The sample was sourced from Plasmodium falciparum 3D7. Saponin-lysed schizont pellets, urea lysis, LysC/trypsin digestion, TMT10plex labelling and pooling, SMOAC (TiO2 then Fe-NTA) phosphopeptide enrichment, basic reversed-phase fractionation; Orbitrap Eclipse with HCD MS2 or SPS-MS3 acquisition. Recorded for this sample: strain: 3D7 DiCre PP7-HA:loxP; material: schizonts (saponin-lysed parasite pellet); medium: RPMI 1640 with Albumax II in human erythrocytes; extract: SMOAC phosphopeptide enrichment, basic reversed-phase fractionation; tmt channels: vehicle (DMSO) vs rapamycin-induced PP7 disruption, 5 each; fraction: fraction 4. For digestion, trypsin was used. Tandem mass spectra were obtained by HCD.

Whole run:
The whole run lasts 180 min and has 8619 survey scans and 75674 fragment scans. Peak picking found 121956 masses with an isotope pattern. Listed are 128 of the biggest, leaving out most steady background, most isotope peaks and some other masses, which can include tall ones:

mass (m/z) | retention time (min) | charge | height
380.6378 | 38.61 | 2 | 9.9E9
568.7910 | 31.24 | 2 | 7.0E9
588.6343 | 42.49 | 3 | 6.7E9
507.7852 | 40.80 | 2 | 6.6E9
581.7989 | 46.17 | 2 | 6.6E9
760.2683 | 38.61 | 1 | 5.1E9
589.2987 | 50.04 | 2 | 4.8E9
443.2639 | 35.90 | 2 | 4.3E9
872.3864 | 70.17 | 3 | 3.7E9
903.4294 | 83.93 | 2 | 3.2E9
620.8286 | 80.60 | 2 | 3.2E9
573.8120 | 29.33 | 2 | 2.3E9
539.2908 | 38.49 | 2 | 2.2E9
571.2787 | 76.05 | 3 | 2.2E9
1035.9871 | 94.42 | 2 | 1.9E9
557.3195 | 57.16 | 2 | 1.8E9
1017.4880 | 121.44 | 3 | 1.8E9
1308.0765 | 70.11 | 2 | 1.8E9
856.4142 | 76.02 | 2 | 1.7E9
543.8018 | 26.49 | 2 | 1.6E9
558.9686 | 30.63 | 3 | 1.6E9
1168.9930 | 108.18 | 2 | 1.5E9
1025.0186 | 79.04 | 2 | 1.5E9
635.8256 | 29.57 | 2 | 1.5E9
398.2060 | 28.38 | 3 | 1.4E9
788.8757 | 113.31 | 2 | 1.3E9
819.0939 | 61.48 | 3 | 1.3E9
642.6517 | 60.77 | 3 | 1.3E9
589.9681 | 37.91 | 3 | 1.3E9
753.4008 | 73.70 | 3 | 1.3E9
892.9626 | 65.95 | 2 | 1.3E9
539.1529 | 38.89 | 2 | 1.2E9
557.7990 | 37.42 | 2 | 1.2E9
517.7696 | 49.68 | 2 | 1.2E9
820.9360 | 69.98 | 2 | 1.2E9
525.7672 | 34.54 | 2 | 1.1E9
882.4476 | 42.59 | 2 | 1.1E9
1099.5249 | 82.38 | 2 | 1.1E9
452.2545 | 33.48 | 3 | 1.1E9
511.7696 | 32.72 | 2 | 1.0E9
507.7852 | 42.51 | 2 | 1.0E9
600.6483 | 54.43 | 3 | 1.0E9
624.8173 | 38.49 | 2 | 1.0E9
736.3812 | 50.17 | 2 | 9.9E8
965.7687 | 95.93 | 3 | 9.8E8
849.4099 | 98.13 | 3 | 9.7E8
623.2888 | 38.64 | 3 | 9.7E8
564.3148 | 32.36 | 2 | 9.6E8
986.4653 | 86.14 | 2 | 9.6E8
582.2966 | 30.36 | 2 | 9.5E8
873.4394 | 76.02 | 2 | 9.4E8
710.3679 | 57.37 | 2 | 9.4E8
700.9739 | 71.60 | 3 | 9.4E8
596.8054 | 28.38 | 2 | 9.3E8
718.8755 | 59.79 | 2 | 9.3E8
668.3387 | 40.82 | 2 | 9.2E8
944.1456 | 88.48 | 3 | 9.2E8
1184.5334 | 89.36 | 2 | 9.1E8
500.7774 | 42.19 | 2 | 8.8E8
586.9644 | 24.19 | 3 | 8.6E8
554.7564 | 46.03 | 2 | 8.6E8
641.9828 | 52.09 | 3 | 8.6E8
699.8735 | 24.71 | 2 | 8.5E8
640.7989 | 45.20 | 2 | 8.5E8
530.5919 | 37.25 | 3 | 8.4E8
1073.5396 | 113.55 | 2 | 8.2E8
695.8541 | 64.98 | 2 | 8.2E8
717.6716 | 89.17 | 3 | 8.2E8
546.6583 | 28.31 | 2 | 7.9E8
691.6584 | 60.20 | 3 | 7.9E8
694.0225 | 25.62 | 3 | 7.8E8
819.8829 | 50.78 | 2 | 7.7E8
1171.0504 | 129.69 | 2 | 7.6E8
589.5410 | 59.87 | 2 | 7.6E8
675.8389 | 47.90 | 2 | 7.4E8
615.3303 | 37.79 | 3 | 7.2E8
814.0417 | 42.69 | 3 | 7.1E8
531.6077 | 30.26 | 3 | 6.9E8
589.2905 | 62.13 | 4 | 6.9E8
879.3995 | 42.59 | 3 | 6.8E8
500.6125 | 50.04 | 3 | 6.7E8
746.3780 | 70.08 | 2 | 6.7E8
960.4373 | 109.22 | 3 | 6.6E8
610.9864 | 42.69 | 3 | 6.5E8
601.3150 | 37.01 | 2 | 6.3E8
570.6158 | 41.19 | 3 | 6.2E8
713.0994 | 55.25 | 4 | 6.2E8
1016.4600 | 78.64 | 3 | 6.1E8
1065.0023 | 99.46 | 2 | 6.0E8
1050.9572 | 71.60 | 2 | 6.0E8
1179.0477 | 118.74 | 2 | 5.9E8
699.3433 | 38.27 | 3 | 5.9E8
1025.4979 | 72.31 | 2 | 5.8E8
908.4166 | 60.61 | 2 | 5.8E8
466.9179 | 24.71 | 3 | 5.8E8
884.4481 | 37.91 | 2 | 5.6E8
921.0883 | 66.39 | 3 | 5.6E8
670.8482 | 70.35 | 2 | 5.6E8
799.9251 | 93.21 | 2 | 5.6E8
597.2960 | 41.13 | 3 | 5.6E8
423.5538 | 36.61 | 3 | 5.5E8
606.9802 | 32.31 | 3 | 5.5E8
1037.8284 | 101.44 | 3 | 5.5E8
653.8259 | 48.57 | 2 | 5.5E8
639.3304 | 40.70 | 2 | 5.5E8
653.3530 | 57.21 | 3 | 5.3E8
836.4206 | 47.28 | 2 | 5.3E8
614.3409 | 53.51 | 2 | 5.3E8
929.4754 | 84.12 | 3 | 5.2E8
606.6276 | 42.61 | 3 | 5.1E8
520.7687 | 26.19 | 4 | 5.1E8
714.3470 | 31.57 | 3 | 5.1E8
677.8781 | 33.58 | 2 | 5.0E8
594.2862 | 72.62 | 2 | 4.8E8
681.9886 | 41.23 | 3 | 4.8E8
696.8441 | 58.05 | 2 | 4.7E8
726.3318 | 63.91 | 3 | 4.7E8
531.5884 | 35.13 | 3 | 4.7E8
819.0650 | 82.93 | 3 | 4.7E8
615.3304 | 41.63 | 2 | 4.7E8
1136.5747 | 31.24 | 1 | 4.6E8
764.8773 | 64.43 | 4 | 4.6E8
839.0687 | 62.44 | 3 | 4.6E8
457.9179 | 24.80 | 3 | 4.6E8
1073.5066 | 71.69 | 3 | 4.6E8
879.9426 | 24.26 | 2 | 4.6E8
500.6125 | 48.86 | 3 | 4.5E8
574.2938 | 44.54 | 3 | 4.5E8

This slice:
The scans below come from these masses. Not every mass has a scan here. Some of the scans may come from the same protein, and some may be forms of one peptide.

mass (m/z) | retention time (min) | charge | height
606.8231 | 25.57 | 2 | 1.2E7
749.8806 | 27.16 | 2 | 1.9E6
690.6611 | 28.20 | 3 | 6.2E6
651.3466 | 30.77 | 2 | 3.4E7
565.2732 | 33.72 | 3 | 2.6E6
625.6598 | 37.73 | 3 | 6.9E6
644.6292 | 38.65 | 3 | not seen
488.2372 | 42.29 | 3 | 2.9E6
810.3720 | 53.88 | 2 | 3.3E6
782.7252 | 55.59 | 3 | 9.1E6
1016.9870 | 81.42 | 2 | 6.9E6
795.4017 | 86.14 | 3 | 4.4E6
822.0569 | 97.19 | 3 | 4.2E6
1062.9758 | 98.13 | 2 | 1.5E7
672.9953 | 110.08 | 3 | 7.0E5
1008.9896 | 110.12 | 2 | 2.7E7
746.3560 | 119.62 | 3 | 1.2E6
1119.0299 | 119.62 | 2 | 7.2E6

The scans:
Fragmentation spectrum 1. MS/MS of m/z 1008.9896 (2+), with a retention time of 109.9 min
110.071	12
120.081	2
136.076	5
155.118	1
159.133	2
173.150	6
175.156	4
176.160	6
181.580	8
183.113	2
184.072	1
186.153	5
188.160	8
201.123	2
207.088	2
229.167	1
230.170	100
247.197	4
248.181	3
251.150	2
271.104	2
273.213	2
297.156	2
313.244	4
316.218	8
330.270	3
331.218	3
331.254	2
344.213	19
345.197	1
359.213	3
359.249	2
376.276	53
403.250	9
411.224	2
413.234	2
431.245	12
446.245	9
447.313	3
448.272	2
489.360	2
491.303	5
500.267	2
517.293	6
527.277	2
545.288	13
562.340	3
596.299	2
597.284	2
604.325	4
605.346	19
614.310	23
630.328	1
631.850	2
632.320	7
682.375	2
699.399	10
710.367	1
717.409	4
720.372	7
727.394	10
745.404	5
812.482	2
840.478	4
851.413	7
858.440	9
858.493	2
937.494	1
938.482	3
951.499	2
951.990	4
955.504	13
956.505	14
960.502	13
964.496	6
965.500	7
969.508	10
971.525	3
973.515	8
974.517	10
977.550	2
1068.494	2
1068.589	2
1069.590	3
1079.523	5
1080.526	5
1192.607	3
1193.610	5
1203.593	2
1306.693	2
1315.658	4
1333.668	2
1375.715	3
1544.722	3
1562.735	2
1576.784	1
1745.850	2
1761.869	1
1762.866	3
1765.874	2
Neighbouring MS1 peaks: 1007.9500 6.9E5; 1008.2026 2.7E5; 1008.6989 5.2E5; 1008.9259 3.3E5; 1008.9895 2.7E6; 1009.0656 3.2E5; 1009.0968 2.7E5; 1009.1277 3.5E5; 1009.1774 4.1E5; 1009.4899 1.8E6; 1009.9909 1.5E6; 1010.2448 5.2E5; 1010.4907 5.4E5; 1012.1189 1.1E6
Peptide candidates:
1) [+229.1629]-NSNS[+79.9663]IIDIMDNDK[+229.1629] | 0.99
Assignments: 230.170 [tag ion]; 376.276 [y1]; 614.310 [b4-H3PO4]; 605.346 [y3]; 344.213 [b1]; 956.505 [b7-H3PO4 13C]; 545.288 [b3]; 955.504 [b7-H3PO4]; 431.245 [b2]; 727.394 [b5-H3PO4]; 403.250 [a2]; 316.218 [a1]; 965.500 [y6 13C]; 720.372 [y4]; 851.413 [y5]; 964.496 [y6]; 517.293 [a3]; 491.303 [y2]; 1080.526 [y7 13C]; 1079.523 [y7]; 840.478 [b6-H3PO4]; 1192.607 [y8]; 413.234 [b2-H2O]; 1068.589 [b8-H3PO4]; 359.249 [y1-NH3]; 527.277 [b3-H2O]

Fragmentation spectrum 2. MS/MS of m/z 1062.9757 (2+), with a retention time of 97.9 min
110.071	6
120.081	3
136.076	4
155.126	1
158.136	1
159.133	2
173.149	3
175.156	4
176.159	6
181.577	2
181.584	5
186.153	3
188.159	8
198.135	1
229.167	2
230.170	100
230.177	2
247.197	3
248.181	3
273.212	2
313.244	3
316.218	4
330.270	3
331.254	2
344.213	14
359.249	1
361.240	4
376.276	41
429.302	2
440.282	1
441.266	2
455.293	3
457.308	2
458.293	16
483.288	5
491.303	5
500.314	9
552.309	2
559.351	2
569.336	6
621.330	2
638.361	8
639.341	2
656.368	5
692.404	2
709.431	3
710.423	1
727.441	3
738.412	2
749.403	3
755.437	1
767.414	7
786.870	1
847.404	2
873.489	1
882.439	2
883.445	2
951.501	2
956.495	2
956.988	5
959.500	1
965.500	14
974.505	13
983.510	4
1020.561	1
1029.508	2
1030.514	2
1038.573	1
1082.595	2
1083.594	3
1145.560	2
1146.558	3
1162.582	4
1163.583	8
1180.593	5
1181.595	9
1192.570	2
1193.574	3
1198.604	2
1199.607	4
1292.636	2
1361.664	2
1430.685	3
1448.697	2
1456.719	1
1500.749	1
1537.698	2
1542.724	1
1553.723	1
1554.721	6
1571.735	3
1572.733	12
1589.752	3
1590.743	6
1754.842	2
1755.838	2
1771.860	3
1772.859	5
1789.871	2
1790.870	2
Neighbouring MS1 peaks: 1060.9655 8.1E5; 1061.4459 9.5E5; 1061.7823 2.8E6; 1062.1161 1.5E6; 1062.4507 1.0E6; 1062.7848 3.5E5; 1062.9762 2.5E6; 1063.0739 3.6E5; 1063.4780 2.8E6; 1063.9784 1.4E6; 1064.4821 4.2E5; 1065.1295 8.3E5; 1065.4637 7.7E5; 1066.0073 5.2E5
Peptide candidates:
1) [+229.1629]-NRS[+79.9663]SVY[+79.9663]FDEFDK[+229.1629] | 0.70
2) [+229.1629]-NRSS[+79.9663]VY[+79.9663]FDEFDK[+229.1629] | 0.25
Assignments for the first candidate: 230.170 [tag ion]; 376.276 [y1]; 344.213 [b1]; 500.314 [b2]; 767.414 [y4]; 569.336 [b3-H3PO4]; 491.303 [y2]; 483.288 [b2-NH3]; 656.368 [b4-H3PO4]; 316.218 [a1]; 136.076 [imm Y]; 749.403 [y4-H2O]; 120.081 [imm F]; 882.439 [y5]; 1030.514 [y6 13C]; 1029.508 [y6]; 359.249 [y1-NH3]; 755.437 [b5-H3PO4]

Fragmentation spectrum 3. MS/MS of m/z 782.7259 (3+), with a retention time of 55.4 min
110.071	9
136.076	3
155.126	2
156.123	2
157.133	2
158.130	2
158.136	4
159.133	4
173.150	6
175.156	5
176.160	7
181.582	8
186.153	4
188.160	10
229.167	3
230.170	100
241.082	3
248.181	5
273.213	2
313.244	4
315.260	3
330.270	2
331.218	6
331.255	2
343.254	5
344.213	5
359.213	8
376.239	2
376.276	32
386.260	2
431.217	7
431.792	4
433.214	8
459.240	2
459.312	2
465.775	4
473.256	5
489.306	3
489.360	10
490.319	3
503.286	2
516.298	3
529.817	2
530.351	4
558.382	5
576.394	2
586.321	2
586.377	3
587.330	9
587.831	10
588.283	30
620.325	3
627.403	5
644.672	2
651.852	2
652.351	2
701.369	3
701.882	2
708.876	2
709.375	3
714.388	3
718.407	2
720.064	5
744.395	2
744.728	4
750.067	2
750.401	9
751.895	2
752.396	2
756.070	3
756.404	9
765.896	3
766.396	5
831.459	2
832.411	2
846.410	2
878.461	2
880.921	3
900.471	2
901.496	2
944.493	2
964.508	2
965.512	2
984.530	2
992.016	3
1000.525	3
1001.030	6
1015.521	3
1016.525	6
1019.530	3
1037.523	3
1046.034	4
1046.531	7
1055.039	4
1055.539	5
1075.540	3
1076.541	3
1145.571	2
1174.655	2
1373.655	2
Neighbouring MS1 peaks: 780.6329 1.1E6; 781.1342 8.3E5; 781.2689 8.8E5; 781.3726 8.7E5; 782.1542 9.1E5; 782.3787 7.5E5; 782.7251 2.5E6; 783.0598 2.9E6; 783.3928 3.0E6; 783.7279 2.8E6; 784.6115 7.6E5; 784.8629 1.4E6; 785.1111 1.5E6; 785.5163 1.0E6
Peptide candidates:
1) [+229.1629]-ENDLK[+229.1629]DENNC[+57.0215]S[+79.9663]IK[+229.1629] | 0.99
Assignments: 230.170 [tag ion]; 376.276 [y1]; 588.283 [b3]; 587.831 [b6(2+) 13C]; 489.360 [y2]; 587.330 [b6(2+)]; 359.213 [b1]; 331.218 [a1]; 473.256 [b2]; 558.382 [y3-H3PO4]; 701.369 [b4]; 1076.541 [y7-H3PO4 13C]; 586.377 [internal-DLK[+229.1629]]; 765.896 [b9(2+)]; 1075.540 [y7-H3PO4]; 652.351 [b7(2+) 13C]; 750.067 [parent-H3PO4(3+)]; 708.876 [b8(2+)]; 651.852 [b7(2+)]; 529.817 [b5(2+)]; 718.407 [y4-H3PO4]

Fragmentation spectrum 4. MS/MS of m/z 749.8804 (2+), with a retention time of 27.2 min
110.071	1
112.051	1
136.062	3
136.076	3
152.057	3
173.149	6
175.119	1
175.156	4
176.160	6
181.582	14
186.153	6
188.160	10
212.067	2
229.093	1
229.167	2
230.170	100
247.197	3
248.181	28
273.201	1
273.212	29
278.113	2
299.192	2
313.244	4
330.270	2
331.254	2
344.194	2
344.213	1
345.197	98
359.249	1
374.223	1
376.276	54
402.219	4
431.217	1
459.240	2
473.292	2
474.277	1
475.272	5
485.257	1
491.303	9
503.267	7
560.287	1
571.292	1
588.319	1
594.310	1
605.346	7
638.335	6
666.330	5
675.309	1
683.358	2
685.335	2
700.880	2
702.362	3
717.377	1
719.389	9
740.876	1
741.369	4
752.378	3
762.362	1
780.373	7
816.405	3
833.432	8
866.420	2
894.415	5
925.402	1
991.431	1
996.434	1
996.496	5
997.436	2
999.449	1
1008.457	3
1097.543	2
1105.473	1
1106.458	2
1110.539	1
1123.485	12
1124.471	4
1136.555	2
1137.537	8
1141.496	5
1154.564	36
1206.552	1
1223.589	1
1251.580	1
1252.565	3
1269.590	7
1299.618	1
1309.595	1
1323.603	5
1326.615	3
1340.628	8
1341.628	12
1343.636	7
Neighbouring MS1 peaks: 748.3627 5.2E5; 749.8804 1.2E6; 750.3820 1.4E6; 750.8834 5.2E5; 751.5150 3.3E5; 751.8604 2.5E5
Peptide candidates:
1) [+229.1629]-NDASYNNDK[+229.1629] | 0.85
Assignments: 230.170 [tag ion]; 376.276 [y1]; 1123.485 [b8]; 491.303 [y2]; 719.389 [y4]; 1137.537 [y8-H2O]; 605.346 [y3]; 780.373 [b5]; 894.415 [b6]; 741.369 [parent-NH3(2+)]; 1008.457 [b7]; 136.076 [imm Y]; 702.362 [y4-NH3]; 752.378 [a5]; 1106.458 [b8-NH3]; 459.240 [b2]; 866.420 [a6]; 473.292 [y2-H2O]; 344.213 [b1]; 359.249 [y1-NH3]; 762.362 [b5-H2O]; 991.431 [b7-NH3]; 588.319 [y3-NH3]; 740.876 [parent-H2O(2+)]; 474.277 [y2-NH3]; 1105.473 [b8-H2O]

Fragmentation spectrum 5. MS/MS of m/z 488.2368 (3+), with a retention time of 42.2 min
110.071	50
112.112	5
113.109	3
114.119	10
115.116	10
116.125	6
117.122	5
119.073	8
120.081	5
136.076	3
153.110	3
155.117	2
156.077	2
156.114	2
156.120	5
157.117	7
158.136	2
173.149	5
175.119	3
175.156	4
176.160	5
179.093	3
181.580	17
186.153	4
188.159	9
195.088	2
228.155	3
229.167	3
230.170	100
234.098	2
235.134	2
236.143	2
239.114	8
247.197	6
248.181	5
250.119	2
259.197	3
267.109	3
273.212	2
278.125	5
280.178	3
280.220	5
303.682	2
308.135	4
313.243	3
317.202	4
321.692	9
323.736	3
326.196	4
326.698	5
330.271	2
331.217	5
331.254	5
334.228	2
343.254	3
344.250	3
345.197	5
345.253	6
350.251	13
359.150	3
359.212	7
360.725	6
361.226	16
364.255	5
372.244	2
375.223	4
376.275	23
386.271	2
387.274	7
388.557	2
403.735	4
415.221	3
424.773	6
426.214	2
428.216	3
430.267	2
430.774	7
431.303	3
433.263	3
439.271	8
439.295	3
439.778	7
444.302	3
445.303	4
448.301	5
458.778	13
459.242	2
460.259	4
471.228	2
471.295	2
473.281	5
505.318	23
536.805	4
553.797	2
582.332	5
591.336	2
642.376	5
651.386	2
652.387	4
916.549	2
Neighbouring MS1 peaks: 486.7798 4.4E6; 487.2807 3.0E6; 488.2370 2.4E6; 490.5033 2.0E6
Peptide candidates:
1) [+229.1629]-DNT[+79.9663]NGFEK[+229.1629] | 0.25
Assignments: 230.170 [tag ion]; 376.275 [y1]; 505.318 [y2]; 326.698 [y3(2+)]; 345.197 [b1]; 120.081 [imm F]; 317.202 [a1]; 652.387 [y3]; 459.242 [b2]

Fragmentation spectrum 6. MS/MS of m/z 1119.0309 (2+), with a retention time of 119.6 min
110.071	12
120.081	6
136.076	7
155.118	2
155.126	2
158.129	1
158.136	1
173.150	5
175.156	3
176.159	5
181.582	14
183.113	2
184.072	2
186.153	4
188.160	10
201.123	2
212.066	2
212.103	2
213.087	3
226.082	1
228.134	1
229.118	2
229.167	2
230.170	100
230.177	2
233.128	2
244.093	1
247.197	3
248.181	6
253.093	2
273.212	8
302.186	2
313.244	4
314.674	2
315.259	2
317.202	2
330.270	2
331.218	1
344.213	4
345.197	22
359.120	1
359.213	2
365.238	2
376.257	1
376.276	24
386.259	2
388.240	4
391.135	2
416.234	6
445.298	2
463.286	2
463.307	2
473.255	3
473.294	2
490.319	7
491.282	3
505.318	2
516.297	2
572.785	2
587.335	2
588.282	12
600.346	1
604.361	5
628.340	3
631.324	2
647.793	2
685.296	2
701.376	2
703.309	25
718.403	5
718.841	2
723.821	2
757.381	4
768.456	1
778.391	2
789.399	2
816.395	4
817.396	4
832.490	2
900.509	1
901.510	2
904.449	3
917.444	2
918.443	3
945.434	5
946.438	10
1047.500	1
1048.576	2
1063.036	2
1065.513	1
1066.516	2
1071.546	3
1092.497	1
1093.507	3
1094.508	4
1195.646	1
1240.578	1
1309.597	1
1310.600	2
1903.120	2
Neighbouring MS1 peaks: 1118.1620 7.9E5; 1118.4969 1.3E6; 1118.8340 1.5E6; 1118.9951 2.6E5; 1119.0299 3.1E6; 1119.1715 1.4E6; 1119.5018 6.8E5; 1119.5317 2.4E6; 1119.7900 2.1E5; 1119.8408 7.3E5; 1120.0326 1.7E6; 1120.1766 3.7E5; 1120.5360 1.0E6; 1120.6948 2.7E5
Peptide candidates:
1) [+229.1629]-DAGDDIEFFS[+79.9663]INNNK[+229.1629] | 0.99
Assignments: 230.170 [tag ion]; 703.309 [b5]; 376.276 [y1]; 345.197 [b1]; 588.282 [b4]; 490.319 [y2]; 416.234 [b2]; 120.081 [imm F]; 945.434 [b7]; 718.403 [y4]; 604.361 [y3]; 817.396 [b6 13C]; 816.395 [b6]; 388.240 [a2]; 473.255 [b3]; 473.294 [y2-NH3]; 701.376 [y4-NH3]; 917.444 [a7]; 685.296 [b5-H2O]; 317.202 [a1]; 587.335 [y3-NH3]; 900.509 [y6-H3PO4]; 244.093 [internal-AGD]; 1092.497 [b8]; 359.120 [internal-AGDD]

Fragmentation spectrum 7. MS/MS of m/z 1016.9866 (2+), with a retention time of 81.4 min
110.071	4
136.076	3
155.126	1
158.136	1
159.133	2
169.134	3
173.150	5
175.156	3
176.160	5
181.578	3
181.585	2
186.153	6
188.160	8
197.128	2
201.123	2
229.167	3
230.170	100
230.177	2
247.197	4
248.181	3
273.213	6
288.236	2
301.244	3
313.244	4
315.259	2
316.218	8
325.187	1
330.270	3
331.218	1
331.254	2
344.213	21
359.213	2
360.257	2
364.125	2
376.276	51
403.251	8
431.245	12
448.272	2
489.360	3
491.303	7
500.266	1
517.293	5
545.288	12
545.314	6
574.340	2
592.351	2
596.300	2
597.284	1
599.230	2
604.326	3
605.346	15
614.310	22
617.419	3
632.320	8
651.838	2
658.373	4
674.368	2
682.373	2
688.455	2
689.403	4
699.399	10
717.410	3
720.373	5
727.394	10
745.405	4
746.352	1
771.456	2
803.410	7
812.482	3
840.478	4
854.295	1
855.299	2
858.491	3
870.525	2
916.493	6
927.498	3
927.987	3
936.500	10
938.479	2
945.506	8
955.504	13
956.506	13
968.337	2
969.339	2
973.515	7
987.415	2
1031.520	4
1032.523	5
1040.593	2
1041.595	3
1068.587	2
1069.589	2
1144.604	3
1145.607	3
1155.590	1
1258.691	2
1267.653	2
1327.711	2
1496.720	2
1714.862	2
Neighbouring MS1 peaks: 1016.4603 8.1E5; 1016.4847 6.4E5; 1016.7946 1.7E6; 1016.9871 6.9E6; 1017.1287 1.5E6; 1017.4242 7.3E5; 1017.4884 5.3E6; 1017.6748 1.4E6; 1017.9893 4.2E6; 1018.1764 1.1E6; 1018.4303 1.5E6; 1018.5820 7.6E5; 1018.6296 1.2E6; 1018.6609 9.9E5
Against scan 1, this peptide measures about 15.99 Da heavier. The peaks in common include that scan's b1, b2, b3, y1, y2, y3 and y4.
Peptide candidates:
1) [+229.1629]-NSNS[+79.9663]IIDIM[+15.9949]DNDK[+229.1629] | 0.99
Assignments: 230.170 [tag ion]; 376.276 [y1]; 614.310 [b4-H3PO4]; 344.213 [b1]; 605.346 [y3]; 956.506 [b7-H3PO4 13C]; 955.504 [b7-H3PO4]; 545.288 [b3]; 431.245 [b2]; 727.394 [b5-H3PO4]; 316.218 [a1]; 403.251 [a2]; 491.303 [y2]; 803.410 [y5-CH4SO]; 916.493 [y6-CH4SO]; 720.373 [y4]; 1032.523 [y7-CH4SO 13C]; 517.293 [a3]; 1031.520 [y7-CH4SO]; 840.478 [b6-H3PO4]; 1145.607 [y8-CH4SO 13C]; 1144.604 [y8-CH4SO]; 1069.589 [b8-H3PO4 13C]; 1068.587 [b8-H3PO4]

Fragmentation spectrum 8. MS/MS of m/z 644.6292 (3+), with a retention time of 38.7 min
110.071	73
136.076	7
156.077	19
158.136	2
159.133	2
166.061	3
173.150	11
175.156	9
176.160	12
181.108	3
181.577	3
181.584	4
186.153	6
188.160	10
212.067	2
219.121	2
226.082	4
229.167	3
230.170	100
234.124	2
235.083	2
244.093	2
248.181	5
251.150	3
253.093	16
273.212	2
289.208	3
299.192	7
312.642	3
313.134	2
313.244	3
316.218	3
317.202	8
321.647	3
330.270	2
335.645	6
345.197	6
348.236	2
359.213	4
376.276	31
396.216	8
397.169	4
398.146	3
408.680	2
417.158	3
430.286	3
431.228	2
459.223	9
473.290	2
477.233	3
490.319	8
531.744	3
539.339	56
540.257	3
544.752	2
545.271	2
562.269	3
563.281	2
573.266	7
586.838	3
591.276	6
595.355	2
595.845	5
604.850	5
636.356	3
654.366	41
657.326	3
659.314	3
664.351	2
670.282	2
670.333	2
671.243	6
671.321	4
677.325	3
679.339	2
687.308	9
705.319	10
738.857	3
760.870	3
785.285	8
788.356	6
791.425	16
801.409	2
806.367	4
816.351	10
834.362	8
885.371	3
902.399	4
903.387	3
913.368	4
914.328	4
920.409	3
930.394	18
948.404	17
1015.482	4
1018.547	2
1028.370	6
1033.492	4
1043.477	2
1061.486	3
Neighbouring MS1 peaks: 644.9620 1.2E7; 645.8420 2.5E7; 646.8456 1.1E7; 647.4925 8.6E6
Peptide candidates:
1) [+229.1629]-S[+79.9663]C[+57.0215]NNENIHDYK[+229.1629] | 0.99
Assignments: 230.170 [tag ion]; 110.071 [imm H]; 539.339 [y2]; 654.366 [y3]; 376.276 [y1]; 930.394 [b6-H3PO4]; 791.425 [y4]; 253.093 [internal-HD]; 816.351 [b5-H3PO4]; 459.223 [b2-H3PO4]; 687.308 [b4-H3PO4]; 396.216 [y4(2+)]; 785.285 [b4]; 573.266 [b3-H3PO4]; 136.076 [imm Y]; 671.243 [b3]; 1028.370 [b6]; 397.169 [b1]; 226.082 [internal-NE-H2O]; 914.328 [b5]; 251.150 [internal-IH]; 636.356 [y3-H2O]; 244.093 [internal-NE]; 679.339 [y9-H2O(2+)]; 1043.477 [b7-H3PO4]; 1018.547 [y6]

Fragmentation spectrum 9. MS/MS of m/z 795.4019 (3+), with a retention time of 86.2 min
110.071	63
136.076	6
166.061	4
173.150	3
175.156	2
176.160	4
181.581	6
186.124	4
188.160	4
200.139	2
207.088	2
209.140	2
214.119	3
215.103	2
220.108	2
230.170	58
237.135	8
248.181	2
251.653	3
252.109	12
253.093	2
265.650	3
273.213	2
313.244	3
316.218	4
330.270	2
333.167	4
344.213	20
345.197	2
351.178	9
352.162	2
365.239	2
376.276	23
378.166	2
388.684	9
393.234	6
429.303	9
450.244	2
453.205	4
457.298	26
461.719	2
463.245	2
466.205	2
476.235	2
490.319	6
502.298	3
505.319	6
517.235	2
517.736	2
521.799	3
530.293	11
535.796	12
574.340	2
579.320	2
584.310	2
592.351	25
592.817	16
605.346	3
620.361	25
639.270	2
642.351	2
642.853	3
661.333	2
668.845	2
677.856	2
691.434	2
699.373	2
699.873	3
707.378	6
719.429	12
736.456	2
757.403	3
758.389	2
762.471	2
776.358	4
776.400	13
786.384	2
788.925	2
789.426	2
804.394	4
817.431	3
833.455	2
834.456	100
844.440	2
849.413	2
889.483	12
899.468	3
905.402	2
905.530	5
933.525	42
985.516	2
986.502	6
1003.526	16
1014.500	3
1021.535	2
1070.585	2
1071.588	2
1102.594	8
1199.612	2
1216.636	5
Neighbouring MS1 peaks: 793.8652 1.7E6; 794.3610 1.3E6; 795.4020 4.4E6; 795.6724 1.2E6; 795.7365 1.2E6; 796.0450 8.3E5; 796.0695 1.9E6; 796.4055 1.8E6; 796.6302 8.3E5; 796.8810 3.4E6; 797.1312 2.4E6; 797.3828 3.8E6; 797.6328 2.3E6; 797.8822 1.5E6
Peptide candidates:
1) [+229.1629]-NIYVDVHNVNIS[+79.9663]DSEK[+229.1629] | 0.99
Assignments: 834.456 [b5]; 110.071 [imm H]; 230.170 [tag ion]; 933.525 [b6]; 457.298 [b2]; 592.351 [y3]; 620.361 [b3]; 376.276 [y1]; 344.213 [b1]; 592.817 [b8(2+)]; 1003.526 [y7-H3PO4]; 776.400 [y5-H3PO4]; 252.109 [internal-HN]; 889.483 [y6-H3PO4]; 535.796 [b7(2+)]; 719.429 [b4]; 429.303 [a2]; 351.178 [internal-VHN]; 237.135 [internal-VH]; 1102.594 [y8-H3PO4]; 505.319 [y2]; 707.378 [y4]; 136.076 [imm Y]; 1216.636 [y9-H3PO4]; 905.530 [a6]; 316.218 [a1]; 186.124 [internal-NV-CO]; 817.431 [b5-NH3]; 699.873 [b10(2+) 13C]; 642.853 [b9(2+) 13C]; 214.119 [internal-NV]; 215.103 [internal-VD]; 574.340 [y3-H2O]; 209.140 [internal-VH-CO]; 642.351 [b9(2+)]; 691.434 [a4]; 699.373 [b10(2+)]; 378.166 [internal-YVD]; 450.244 [internal-VHNV]; 352.162 [internal-DVH]; 1071.588 [b7 13C]; 1070.585 [b7]; 466.205 [internal-DVHN]

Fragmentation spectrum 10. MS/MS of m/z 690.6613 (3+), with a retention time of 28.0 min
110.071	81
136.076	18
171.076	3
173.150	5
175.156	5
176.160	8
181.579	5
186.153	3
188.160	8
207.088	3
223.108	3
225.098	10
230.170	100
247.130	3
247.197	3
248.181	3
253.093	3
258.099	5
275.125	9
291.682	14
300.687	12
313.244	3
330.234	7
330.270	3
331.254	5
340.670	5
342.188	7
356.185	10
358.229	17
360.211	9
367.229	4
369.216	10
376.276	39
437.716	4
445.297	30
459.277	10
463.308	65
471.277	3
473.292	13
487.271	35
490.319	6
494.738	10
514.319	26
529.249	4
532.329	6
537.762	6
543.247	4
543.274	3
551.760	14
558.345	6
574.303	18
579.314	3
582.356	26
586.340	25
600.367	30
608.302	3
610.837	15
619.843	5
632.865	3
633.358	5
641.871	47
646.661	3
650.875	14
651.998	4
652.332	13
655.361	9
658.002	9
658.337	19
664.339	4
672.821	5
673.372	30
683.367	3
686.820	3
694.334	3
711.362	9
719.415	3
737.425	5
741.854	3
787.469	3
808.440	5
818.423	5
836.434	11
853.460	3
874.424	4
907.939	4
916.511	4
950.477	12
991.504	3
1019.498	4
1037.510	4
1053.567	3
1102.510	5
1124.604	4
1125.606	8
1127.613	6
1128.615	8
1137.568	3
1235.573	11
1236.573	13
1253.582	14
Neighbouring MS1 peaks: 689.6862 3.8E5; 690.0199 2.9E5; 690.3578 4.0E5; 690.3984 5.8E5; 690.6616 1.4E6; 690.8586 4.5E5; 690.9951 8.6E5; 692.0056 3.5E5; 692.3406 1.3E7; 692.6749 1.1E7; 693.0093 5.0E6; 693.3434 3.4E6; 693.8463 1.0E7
Peptide candidates:
1) [+229.1629]-QEVSYNST[+79.9663]DHHSK[+229.1629] | 0.70
2) [+229.1629]-QEVSYNS[+79.9663]TDHHSK[+229.1629] | 0.25
Assignments for the first candidate: 230.170 [tag ion]; 110.071 [imm H]; 463.308 [y2]; 376.276 [y1]; 487.271 [b2]; 673.372 [b4]; 445.297 [y2-H2O]; 600.367 [y3]; 582.356 [y3-H2O]; 586.340 [b3]; 658.337 [parent-H3PO4(3+) 13C]; 136.076 [imm Y]; 358.229 [b1]; 291.682 [y3-H2O(2+)]; 1236.573 [b9-H3PO4 13C]; 300.687 [y3(2+)]; 950.477 [b6]; 836.434 [b5]; 1235.573 [b9-H3PO4]; 225.098 [internal-HS]; 459.277 [a2]; 369.216 [y4(2+)]; 360.211 [y4-H2O(2+)]; 655.361 [b4-H2O]; 275.125 [internal-HH]; 658.002 [parent-H3PO4(3+)]; 330.234 [a1]; 558.345 [a3]; 737.425 [y4]; 808.440 [a5]; 818.423 [b5-H2O]; 1019.498 [b7-H2O]; 1037.510 [b7]; 719.415 [y4-H2O]; 207.088 [internal-HS-H2O]; 686.820 [b10-H3PO4(2+)]; 247.130 [internal-HH-CO]; 253.093 [internal-DH]

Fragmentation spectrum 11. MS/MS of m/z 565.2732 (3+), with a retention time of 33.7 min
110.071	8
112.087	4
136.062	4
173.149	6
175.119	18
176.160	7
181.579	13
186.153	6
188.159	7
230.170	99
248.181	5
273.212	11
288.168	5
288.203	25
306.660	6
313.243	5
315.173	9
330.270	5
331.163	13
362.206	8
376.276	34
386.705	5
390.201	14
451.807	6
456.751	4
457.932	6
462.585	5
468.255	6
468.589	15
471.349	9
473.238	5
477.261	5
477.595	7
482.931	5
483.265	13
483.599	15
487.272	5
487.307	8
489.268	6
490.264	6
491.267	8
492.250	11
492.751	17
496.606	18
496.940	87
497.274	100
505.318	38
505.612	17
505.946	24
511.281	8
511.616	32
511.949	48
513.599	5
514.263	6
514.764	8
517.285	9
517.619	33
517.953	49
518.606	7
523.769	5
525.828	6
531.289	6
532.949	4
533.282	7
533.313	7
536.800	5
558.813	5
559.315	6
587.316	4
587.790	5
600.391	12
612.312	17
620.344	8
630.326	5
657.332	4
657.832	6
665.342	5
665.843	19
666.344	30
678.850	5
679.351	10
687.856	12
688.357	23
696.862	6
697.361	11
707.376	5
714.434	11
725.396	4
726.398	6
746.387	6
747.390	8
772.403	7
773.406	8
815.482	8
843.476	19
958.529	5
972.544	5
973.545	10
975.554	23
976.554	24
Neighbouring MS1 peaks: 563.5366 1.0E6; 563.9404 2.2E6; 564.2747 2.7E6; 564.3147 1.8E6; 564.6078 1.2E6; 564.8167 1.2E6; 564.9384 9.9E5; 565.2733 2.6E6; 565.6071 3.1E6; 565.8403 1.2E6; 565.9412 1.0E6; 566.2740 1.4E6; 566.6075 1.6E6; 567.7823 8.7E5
Peptide candidates:
1) [+229.1629]-C[+57.0215]M[+15.9949]RIT[+79.9663]SDEK[+229.1629] | 0.80
2) [+229.1629]-C[+57.0215]M[+15.9949]RITS[+79.9663]DEK[+229.1629] | 0.10
Assignments for the first candidate: 230.170 [tag ion]; 505.318 [y2]; 376.276 [y1]; 390.201 [b1]; 362.206 [a1]; 487.307 [y2-H2O]; 620.344 [y3]; 473.238 [b2-CH4SO]; 665.342 [a3]; 707.376 [y4]; 112.087 [imm R-NH3]

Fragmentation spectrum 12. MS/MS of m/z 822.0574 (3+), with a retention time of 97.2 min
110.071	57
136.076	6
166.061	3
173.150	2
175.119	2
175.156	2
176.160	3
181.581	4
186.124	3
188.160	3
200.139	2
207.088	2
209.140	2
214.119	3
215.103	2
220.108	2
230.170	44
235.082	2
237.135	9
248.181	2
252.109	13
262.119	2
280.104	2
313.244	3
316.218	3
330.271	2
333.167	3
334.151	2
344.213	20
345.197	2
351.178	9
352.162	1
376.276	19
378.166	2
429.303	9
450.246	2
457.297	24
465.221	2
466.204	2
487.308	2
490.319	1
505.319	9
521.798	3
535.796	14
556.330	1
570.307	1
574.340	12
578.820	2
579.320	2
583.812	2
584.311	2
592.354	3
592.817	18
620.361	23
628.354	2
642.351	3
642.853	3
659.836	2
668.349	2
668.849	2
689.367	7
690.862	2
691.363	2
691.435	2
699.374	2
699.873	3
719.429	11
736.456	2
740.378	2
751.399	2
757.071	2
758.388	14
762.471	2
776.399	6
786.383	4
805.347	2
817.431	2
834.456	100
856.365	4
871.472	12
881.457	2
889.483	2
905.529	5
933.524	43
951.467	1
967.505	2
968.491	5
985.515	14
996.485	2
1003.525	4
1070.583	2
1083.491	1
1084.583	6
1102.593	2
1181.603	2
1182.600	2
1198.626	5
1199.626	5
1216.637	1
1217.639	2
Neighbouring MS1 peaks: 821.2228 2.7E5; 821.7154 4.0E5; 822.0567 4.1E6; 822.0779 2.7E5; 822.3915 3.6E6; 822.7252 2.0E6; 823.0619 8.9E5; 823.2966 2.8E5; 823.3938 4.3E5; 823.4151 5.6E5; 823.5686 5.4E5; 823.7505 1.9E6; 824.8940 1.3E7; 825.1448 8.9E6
Against scan 9, the neutral mass is about 79.97 Da heavier. The peaks in common include that scan's b6, b7, b7(2+), b8(2+), b9(2+), b10(2+), y1 and y2.
Peptide candidates:
1) [+229.1629]-NIYVDVHNVNIS[+79.9663]DS[+79.9663]EK[+229.1629] | 0.99
Assignments: 834.456 [b5]; 110.071 [imm H]; 230.170 [tag ion]; 933.524 [b6]; 457.297 [b2]; 620.361 [b3]; 344.213 [b1]; 376.276 [y1]; 592.817 [b8(2+)]; 535.796 [b7(2+)]; 252.109 [internal-HN]; 574.340 [y3-H3PO4]; 719.429 [b4]; 505.319 [y2]; 351.178 [internal-VHN]; 429.303 [a2]; 237.135 [internal-VH]; 689.367 [y4-H3PO4]; 136.076 [imm Y]; 905.529 [a6]; 856.365 [y5-H3PO4]; 642.853 [b9(2+) 13C]; 214.119 [internal-NV]; 186.124 [internal-NV-CO]; 699.873 [b10(2+) 13C]; 316.218 [a1]; 642.351 [b9(2+)]; 1070.583 [b7]; 215.103 [internal-VD]; 487.308 [y2-H2O]; 691.363 [b10-NH3(2+) 13C]; 817.431 [b5-NH3]; 699.374 [b10(2+)]; 691.435 [a4]; 584.311 [b8-H2O(2+) 13C]; 209.140 [internal-VH-CO]; 466.204 [internal-DVHN]; 465.221 [internal-HNVN]; 378.166 [internal-YVD]; 583.812 [b8-H2O(2+)]; 450.246 [internal-VHNV]; 690.862 [b10-NH3(2+)]; 352.162 [internal-DVH]; 1083.491 [y7-H3PO4]

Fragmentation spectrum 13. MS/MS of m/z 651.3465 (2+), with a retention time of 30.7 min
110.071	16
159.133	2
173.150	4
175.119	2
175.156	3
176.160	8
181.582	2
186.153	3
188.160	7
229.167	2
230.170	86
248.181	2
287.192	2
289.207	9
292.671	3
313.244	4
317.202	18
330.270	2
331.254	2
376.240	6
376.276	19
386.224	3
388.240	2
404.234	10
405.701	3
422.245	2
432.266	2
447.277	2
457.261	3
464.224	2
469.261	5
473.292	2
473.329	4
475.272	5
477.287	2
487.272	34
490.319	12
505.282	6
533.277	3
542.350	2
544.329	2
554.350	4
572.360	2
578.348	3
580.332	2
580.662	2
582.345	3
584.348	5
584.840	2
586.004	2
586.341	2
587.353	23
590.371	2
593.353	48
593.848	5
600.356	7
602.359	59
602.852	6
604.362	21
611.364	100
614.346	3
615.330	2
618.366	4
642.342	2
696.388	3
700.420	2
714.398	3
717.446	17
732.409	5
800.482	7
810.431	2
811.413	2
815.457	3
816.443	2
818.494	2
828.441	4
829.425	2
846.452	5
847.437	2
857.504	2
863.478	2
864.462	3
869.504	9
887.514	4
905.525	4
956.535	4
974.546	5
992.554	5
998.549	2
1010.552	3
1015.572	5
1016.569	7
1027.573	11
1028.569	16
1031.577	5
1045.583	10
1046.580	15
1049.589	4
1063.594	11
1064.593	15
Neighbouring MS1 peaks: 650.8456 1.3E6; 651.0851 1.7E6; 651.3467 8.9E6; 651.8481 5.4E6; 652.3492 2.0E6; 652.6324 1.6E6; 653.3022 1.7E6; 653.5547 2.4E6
Peptide candidates:
1) [+229.1629]-SST[+79.9663]INNK[+229.1629] | 0.90
2) [+229.1629]-SS[+79.9663]TINNK[+229.1629] | 0.05
Assignments for the first candidate: 230.170 [tag ion]; 602.359 [parent-H3PO4(2+)]; 487.272 [b3-H3PO4]; 604.362 [y3]; 376.276 [y1]; 317.202 [b1]; 717.446 [y4]; 490.319 [y2]; 404.234 [b2]; 289.207 [a1]; 600.356 [b4-H3PO4]; 800.482 [y5-H3PO4]; 376.240 [a2]; 828.441 [b6-H3PO4]; 887.514 [y6-H3PO4]; 714.398 [b5-H3PO4]; 386.224 [b2-H2O]; 642.342 [parent-H2O(2+)]; 473.292 [y2-NH3]; 700.420 [y4-NH3]

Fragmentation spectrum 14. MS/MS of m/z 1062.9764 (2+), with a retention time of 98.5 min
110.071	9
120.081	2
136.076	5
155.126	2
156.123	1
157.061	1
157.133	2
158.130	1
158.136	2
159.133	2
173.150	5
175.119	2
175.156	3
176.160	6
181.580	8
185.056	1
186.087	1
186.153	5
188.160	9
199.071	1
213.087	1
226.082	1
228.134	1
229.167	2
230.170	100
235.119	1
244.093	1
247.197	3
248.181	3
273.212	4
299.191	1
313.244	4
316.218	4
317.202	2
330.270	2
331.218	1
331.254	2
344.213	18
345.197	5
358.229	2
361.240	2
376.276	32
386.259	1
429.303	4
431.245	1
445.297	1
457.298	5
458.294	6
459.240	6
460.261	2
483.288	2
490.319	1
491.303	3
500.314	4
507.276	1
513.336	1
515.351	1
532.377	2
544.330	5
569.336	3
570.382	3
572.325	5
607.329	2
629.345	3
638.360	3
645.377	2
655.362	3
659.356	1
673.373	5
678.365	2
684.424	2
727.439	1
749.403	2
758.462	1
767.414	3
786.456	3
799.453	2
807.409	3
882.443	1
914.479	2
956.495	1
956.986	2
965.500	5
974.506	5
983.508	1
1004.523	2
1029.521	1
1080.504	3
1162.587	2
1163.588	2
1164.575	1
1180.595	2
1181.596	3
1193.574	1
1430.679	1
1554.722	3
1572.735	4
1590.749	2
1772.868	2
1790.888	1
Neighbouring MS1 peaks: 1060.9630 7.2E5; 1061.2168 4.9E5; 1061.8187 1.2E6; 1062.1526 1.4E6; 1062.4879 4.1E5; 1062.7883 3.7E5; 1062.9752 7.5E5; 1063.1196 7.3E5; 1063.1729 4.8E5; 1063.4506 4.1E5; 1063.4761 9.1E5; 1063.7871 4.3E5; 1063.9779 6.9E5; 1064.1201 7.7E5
Peptide candidates:
1) [+229.1629]-NRS[+79.9663]S[+79.9663]VYFDEFDK[+229.1629] | 0.40
2) [+229.1629]-NRS[+79.9663]SVY[+79.9663]FDEFDK[+229.1629] | 0.40
3) [+229.1629]-NRSS[+79.9663]VY[+79.9663]FDEFDK[+229.1629] | 0.20
Assignments for the first candidate: 230.170 [tag ion]; 376.276 [y1]; 344.213 [b1]; 136.076 [imm Y]; 316.218 [a1]; 500.314 [b2]; 767.414 [y4]; 569.336 [b3-H3PO4]; 491.303 [y2]; 120.081 [imm F]; 749.403 [y4-H2O]; 483.288 [b2-NH3]; 882.443 [y5]

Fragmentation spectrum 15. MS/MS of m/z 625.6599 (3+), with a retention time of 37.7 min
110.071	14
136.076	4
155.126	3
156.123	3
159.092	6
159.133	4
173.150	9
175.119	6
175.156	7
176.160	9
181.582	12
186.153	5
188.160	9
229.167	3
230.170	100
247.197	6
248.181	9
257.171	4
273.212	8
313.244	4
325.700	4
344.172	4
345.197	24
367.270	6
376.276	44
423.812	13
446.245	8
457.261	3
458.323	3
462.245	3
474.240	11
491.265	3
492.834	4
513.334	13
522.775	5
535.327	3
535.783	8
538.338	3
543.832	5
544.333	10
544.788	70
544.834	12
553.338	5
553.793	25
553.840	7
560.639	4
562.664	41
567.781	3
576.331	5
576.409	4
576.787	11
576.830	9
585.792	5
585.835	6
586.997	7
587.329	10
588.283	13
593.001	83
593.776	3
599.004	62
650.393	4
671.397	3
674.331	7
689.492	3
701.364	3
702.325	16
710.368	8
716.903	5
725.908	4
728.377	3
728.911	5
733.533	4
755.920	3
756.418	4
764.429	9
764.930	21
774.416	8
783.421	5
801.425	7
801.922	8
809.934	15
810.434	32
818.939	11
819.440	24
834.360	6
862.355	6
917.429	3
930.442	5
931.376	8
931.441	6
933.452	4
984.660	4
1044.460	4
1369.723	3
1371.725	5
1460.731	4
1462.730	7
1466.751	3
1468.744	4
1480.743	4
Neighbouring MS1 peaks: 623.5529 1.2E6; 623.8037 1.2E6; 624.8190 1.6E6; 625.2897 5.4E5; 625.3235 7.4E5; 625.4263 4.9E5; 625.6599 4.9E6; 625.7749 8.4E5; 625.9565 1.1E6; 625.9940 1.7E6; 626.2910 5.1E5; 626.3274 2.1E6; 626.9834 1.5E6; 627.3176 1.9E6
Peptide candidates:
1) [+229.1629]-DENNC[+57.0215]S[+79.9663]IK[+229.1629]K[+229.1629] | 0.99
Assignments: 230.170 [tag ion]; 593.001 [parent-H3PO4(3+)]; 376.276 [y1]; 345.197 [b1]; 702.325 [b4]; 588.283 [b3]; 423.812 [y3(2+)]; 474.240 [b2]; 587.329 [y5(2+)]; 931.376 [b6-H3PO4]; 446.245 [a2]; 674.331 [a4]; 862.355 [b5]; 367.270 [y2(2+)]; 834.360 [a5]; 716.903 [y8-H3PO4(2+)]; 733.533 [y2]; 1044.460 [b7-H3PO4]; 458.323 [y4-H3PO4(2+)]; 701.364 [y7(2+)]; 538.338 [y5-H3PO4(2+)]

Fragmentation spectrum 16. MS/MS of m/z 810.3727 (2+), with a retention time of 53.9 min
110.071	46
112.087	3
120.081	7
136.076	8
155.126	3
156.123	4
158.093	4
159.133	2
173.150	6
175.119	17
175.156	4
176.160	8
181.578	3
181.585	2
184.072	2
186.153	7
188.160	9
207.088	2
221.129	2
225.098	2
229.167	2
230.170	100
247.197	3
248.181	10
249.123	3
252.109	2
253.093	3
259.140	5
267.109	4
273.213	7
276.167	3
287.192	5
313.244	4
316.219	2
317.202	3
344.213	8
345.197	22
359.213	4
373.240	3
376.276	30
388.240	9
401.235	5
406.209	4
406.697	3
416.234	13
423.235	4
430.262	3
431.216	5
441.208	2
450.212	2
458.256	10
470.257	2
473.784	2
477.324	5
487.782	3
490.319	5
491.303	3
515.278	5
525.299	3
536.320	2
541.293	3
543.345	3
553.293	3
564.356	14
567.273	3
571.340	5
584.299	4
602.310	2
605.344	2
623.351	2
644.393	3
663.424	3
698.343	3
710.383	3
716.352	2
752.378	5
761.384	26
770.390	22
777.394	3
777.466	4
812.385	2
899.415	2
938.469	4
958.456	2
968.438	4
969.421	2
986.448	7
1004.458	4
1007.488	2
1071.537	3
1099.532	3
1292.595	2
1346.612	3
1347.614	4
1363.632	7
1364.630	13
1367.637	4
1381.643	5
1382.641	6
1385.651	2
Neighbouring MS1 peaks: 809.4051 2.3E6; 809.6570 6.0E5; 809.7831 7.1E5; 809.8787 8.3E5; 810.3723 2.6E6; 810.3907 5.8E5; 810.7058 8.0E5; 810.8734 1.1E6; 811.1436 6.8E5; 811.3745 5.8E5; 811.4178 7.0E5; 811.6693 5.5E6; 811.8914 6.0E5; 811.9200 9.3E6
Peptide candidates:
1) [+229.1629]-GNNS[+79.9663]NNSSIFTR | 0.95
Assignments: 230.170 [tag ion]; 761.384 [parent-H3PO4(2+)]; 175.119 [y1]; 120.081 [imm F]; 986.448 [b8-H3PO4]; 515.278 [b3]; 287.192 [b1]; 259.140 [y2-NH3]; 401.235 [b2]; 938.469 [y8]; 158.093 [y1-NH3]; 423.235 [y3]; 584.299 [b4-H3PO4]; 406.209 [y3-NH3]; 373.240 [a2]; 112.087 [imm R-NH3]; 698.343 [b5-H3PO4]; 276.167 [y2]; 1099.532 [b9-H3PO4]; 710.383 [y6]; 536.320 [y4]; 1007.488 [y9-H3PO4]; 812.385 [b6-H3PO4]; 623.351 [y5]; 605.344 [y5-H2O]; 899.415 [b7-H3PO4]

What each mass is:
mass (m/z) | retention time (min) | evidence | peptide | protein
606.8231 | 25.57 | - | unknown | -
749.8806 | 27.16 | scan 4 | [+229.1629]-NDASYNNDK[+229.1629] | Uncharacterized protein (Q8ILJ8)
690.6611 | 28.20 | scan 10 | [+229.1629]-QEVSYNST[+79.9663]DHHSK[+229.1629] (site uncertain) | Tyrosine kinase-like protein, putative (C6KT74)
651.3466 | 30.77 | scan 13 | [+229.1629]-SST[+79.9663]INNK[+229.1629] (site uncertain) | Tyrosine kinase-like protein, putative (C6KT74)
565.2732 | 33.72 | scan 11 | [+229.1629]-C[+57.0215]M[+15.9949]RIT[+79.9663]SDEK[+229.1629] (site uncertain) | Tyrosine kinase-like protein, putative (C6KT74)
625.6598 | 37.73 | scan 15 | [+229.1629]-DENNC[+57.0215]S[+79.9663]IK[+229.1629]K[+229.1629] | Tyrosine kinase-like protein, putative (C6KT74)
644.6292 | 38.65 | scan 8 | [+229.1629]-S[+79.9663]C[+57.0215]NNENIHDYK[+229.1629] | Tyrosine kinase-like protein, putative (C6KT74)
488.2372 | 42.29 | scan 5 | [+229.1629]-DNT[+79.9663]NGFEK[+229.1629] (only a guess) | Uncharacterized protein (Q8ILJ8), if the peptide is right
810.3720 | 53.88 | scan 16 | [+229.1629]-GNNS[+79.9663]NNSSIFTR | Tyrosine kinase-like protein, putative (C6KT74)
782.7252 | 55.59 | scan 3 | [+229.1629]-ENDLK[+229.1629]DENNC[+57.0215]S[+79.9663]IK[+229.1629] | Tyrosine kinase-like protein, putative (C6KT74)
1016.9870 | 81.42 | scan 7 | [+229.1629]-NSNS[+79.9663]IIDIM[+15.9949]DNDK[+229.1629] | Tyrosine kinase-like protein, putative (C6KT74)
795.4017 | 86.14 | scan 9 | [+229.1629]-NIYVDVHNVNIS[+79.9663]DSEK[+229.1629] | Tyrosine kinase-like protein, putative (C6KT74)
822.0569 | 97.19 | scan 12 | [+229.1629]-NIYVDVHNVNIS[+79.9663]DS[+79.9663]EK[+229.1629] | Tyrosine kinase-like protein, putative (C6KT74)
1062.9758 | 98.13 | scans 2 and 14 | [+229.1629]-NRS[+79.9663]SVY[+79.9663]FDEFDK[+229.1629] (site uncertain) | Tyrosine kinase-like protein, putative (C6KT74)
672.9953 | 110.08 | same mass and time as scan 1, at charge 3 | [+229.1629]-NSNS[+79.9663]IIDIMDNDK[+229.1629] | Tyrosine kinase-like protein, putative (C6KT74)
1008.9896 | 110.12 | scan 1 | [+229.1629]-NSNS[+79.9663]IIDIMDNDK[+229.1629] | Tyrosine kinase-like protein, putative (C6KT74)
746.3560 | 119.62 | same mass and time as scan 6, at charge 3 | [+229.1629]-DAGDDIEFFS[+79.9663]INNNK[+229.1629] | Tyrosine kinase-like protein, putative (C6KT74)
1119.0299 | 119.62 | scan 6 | [+229.1629]-DAGDDIEFFS[+79.9663]INNNK[+229.1629] | Tyrosine kinase-like protein, putative (C6KT74)

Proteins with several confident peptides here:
- Scans 1, 2, 3, 6, 7, 8, 9, 10, 11, 12, 13, 14, 15 and 16: 11 peptides of Tyrosine kinase-like protein, putative (PF3D7_0623800, C6KT74). These scans cover residues 73-79, 181-191, 671-683, 827-835, 870-881, 919-931, 938-953, 1216-1230, 1280-1291 and 1299-1312 of its 2404 residues.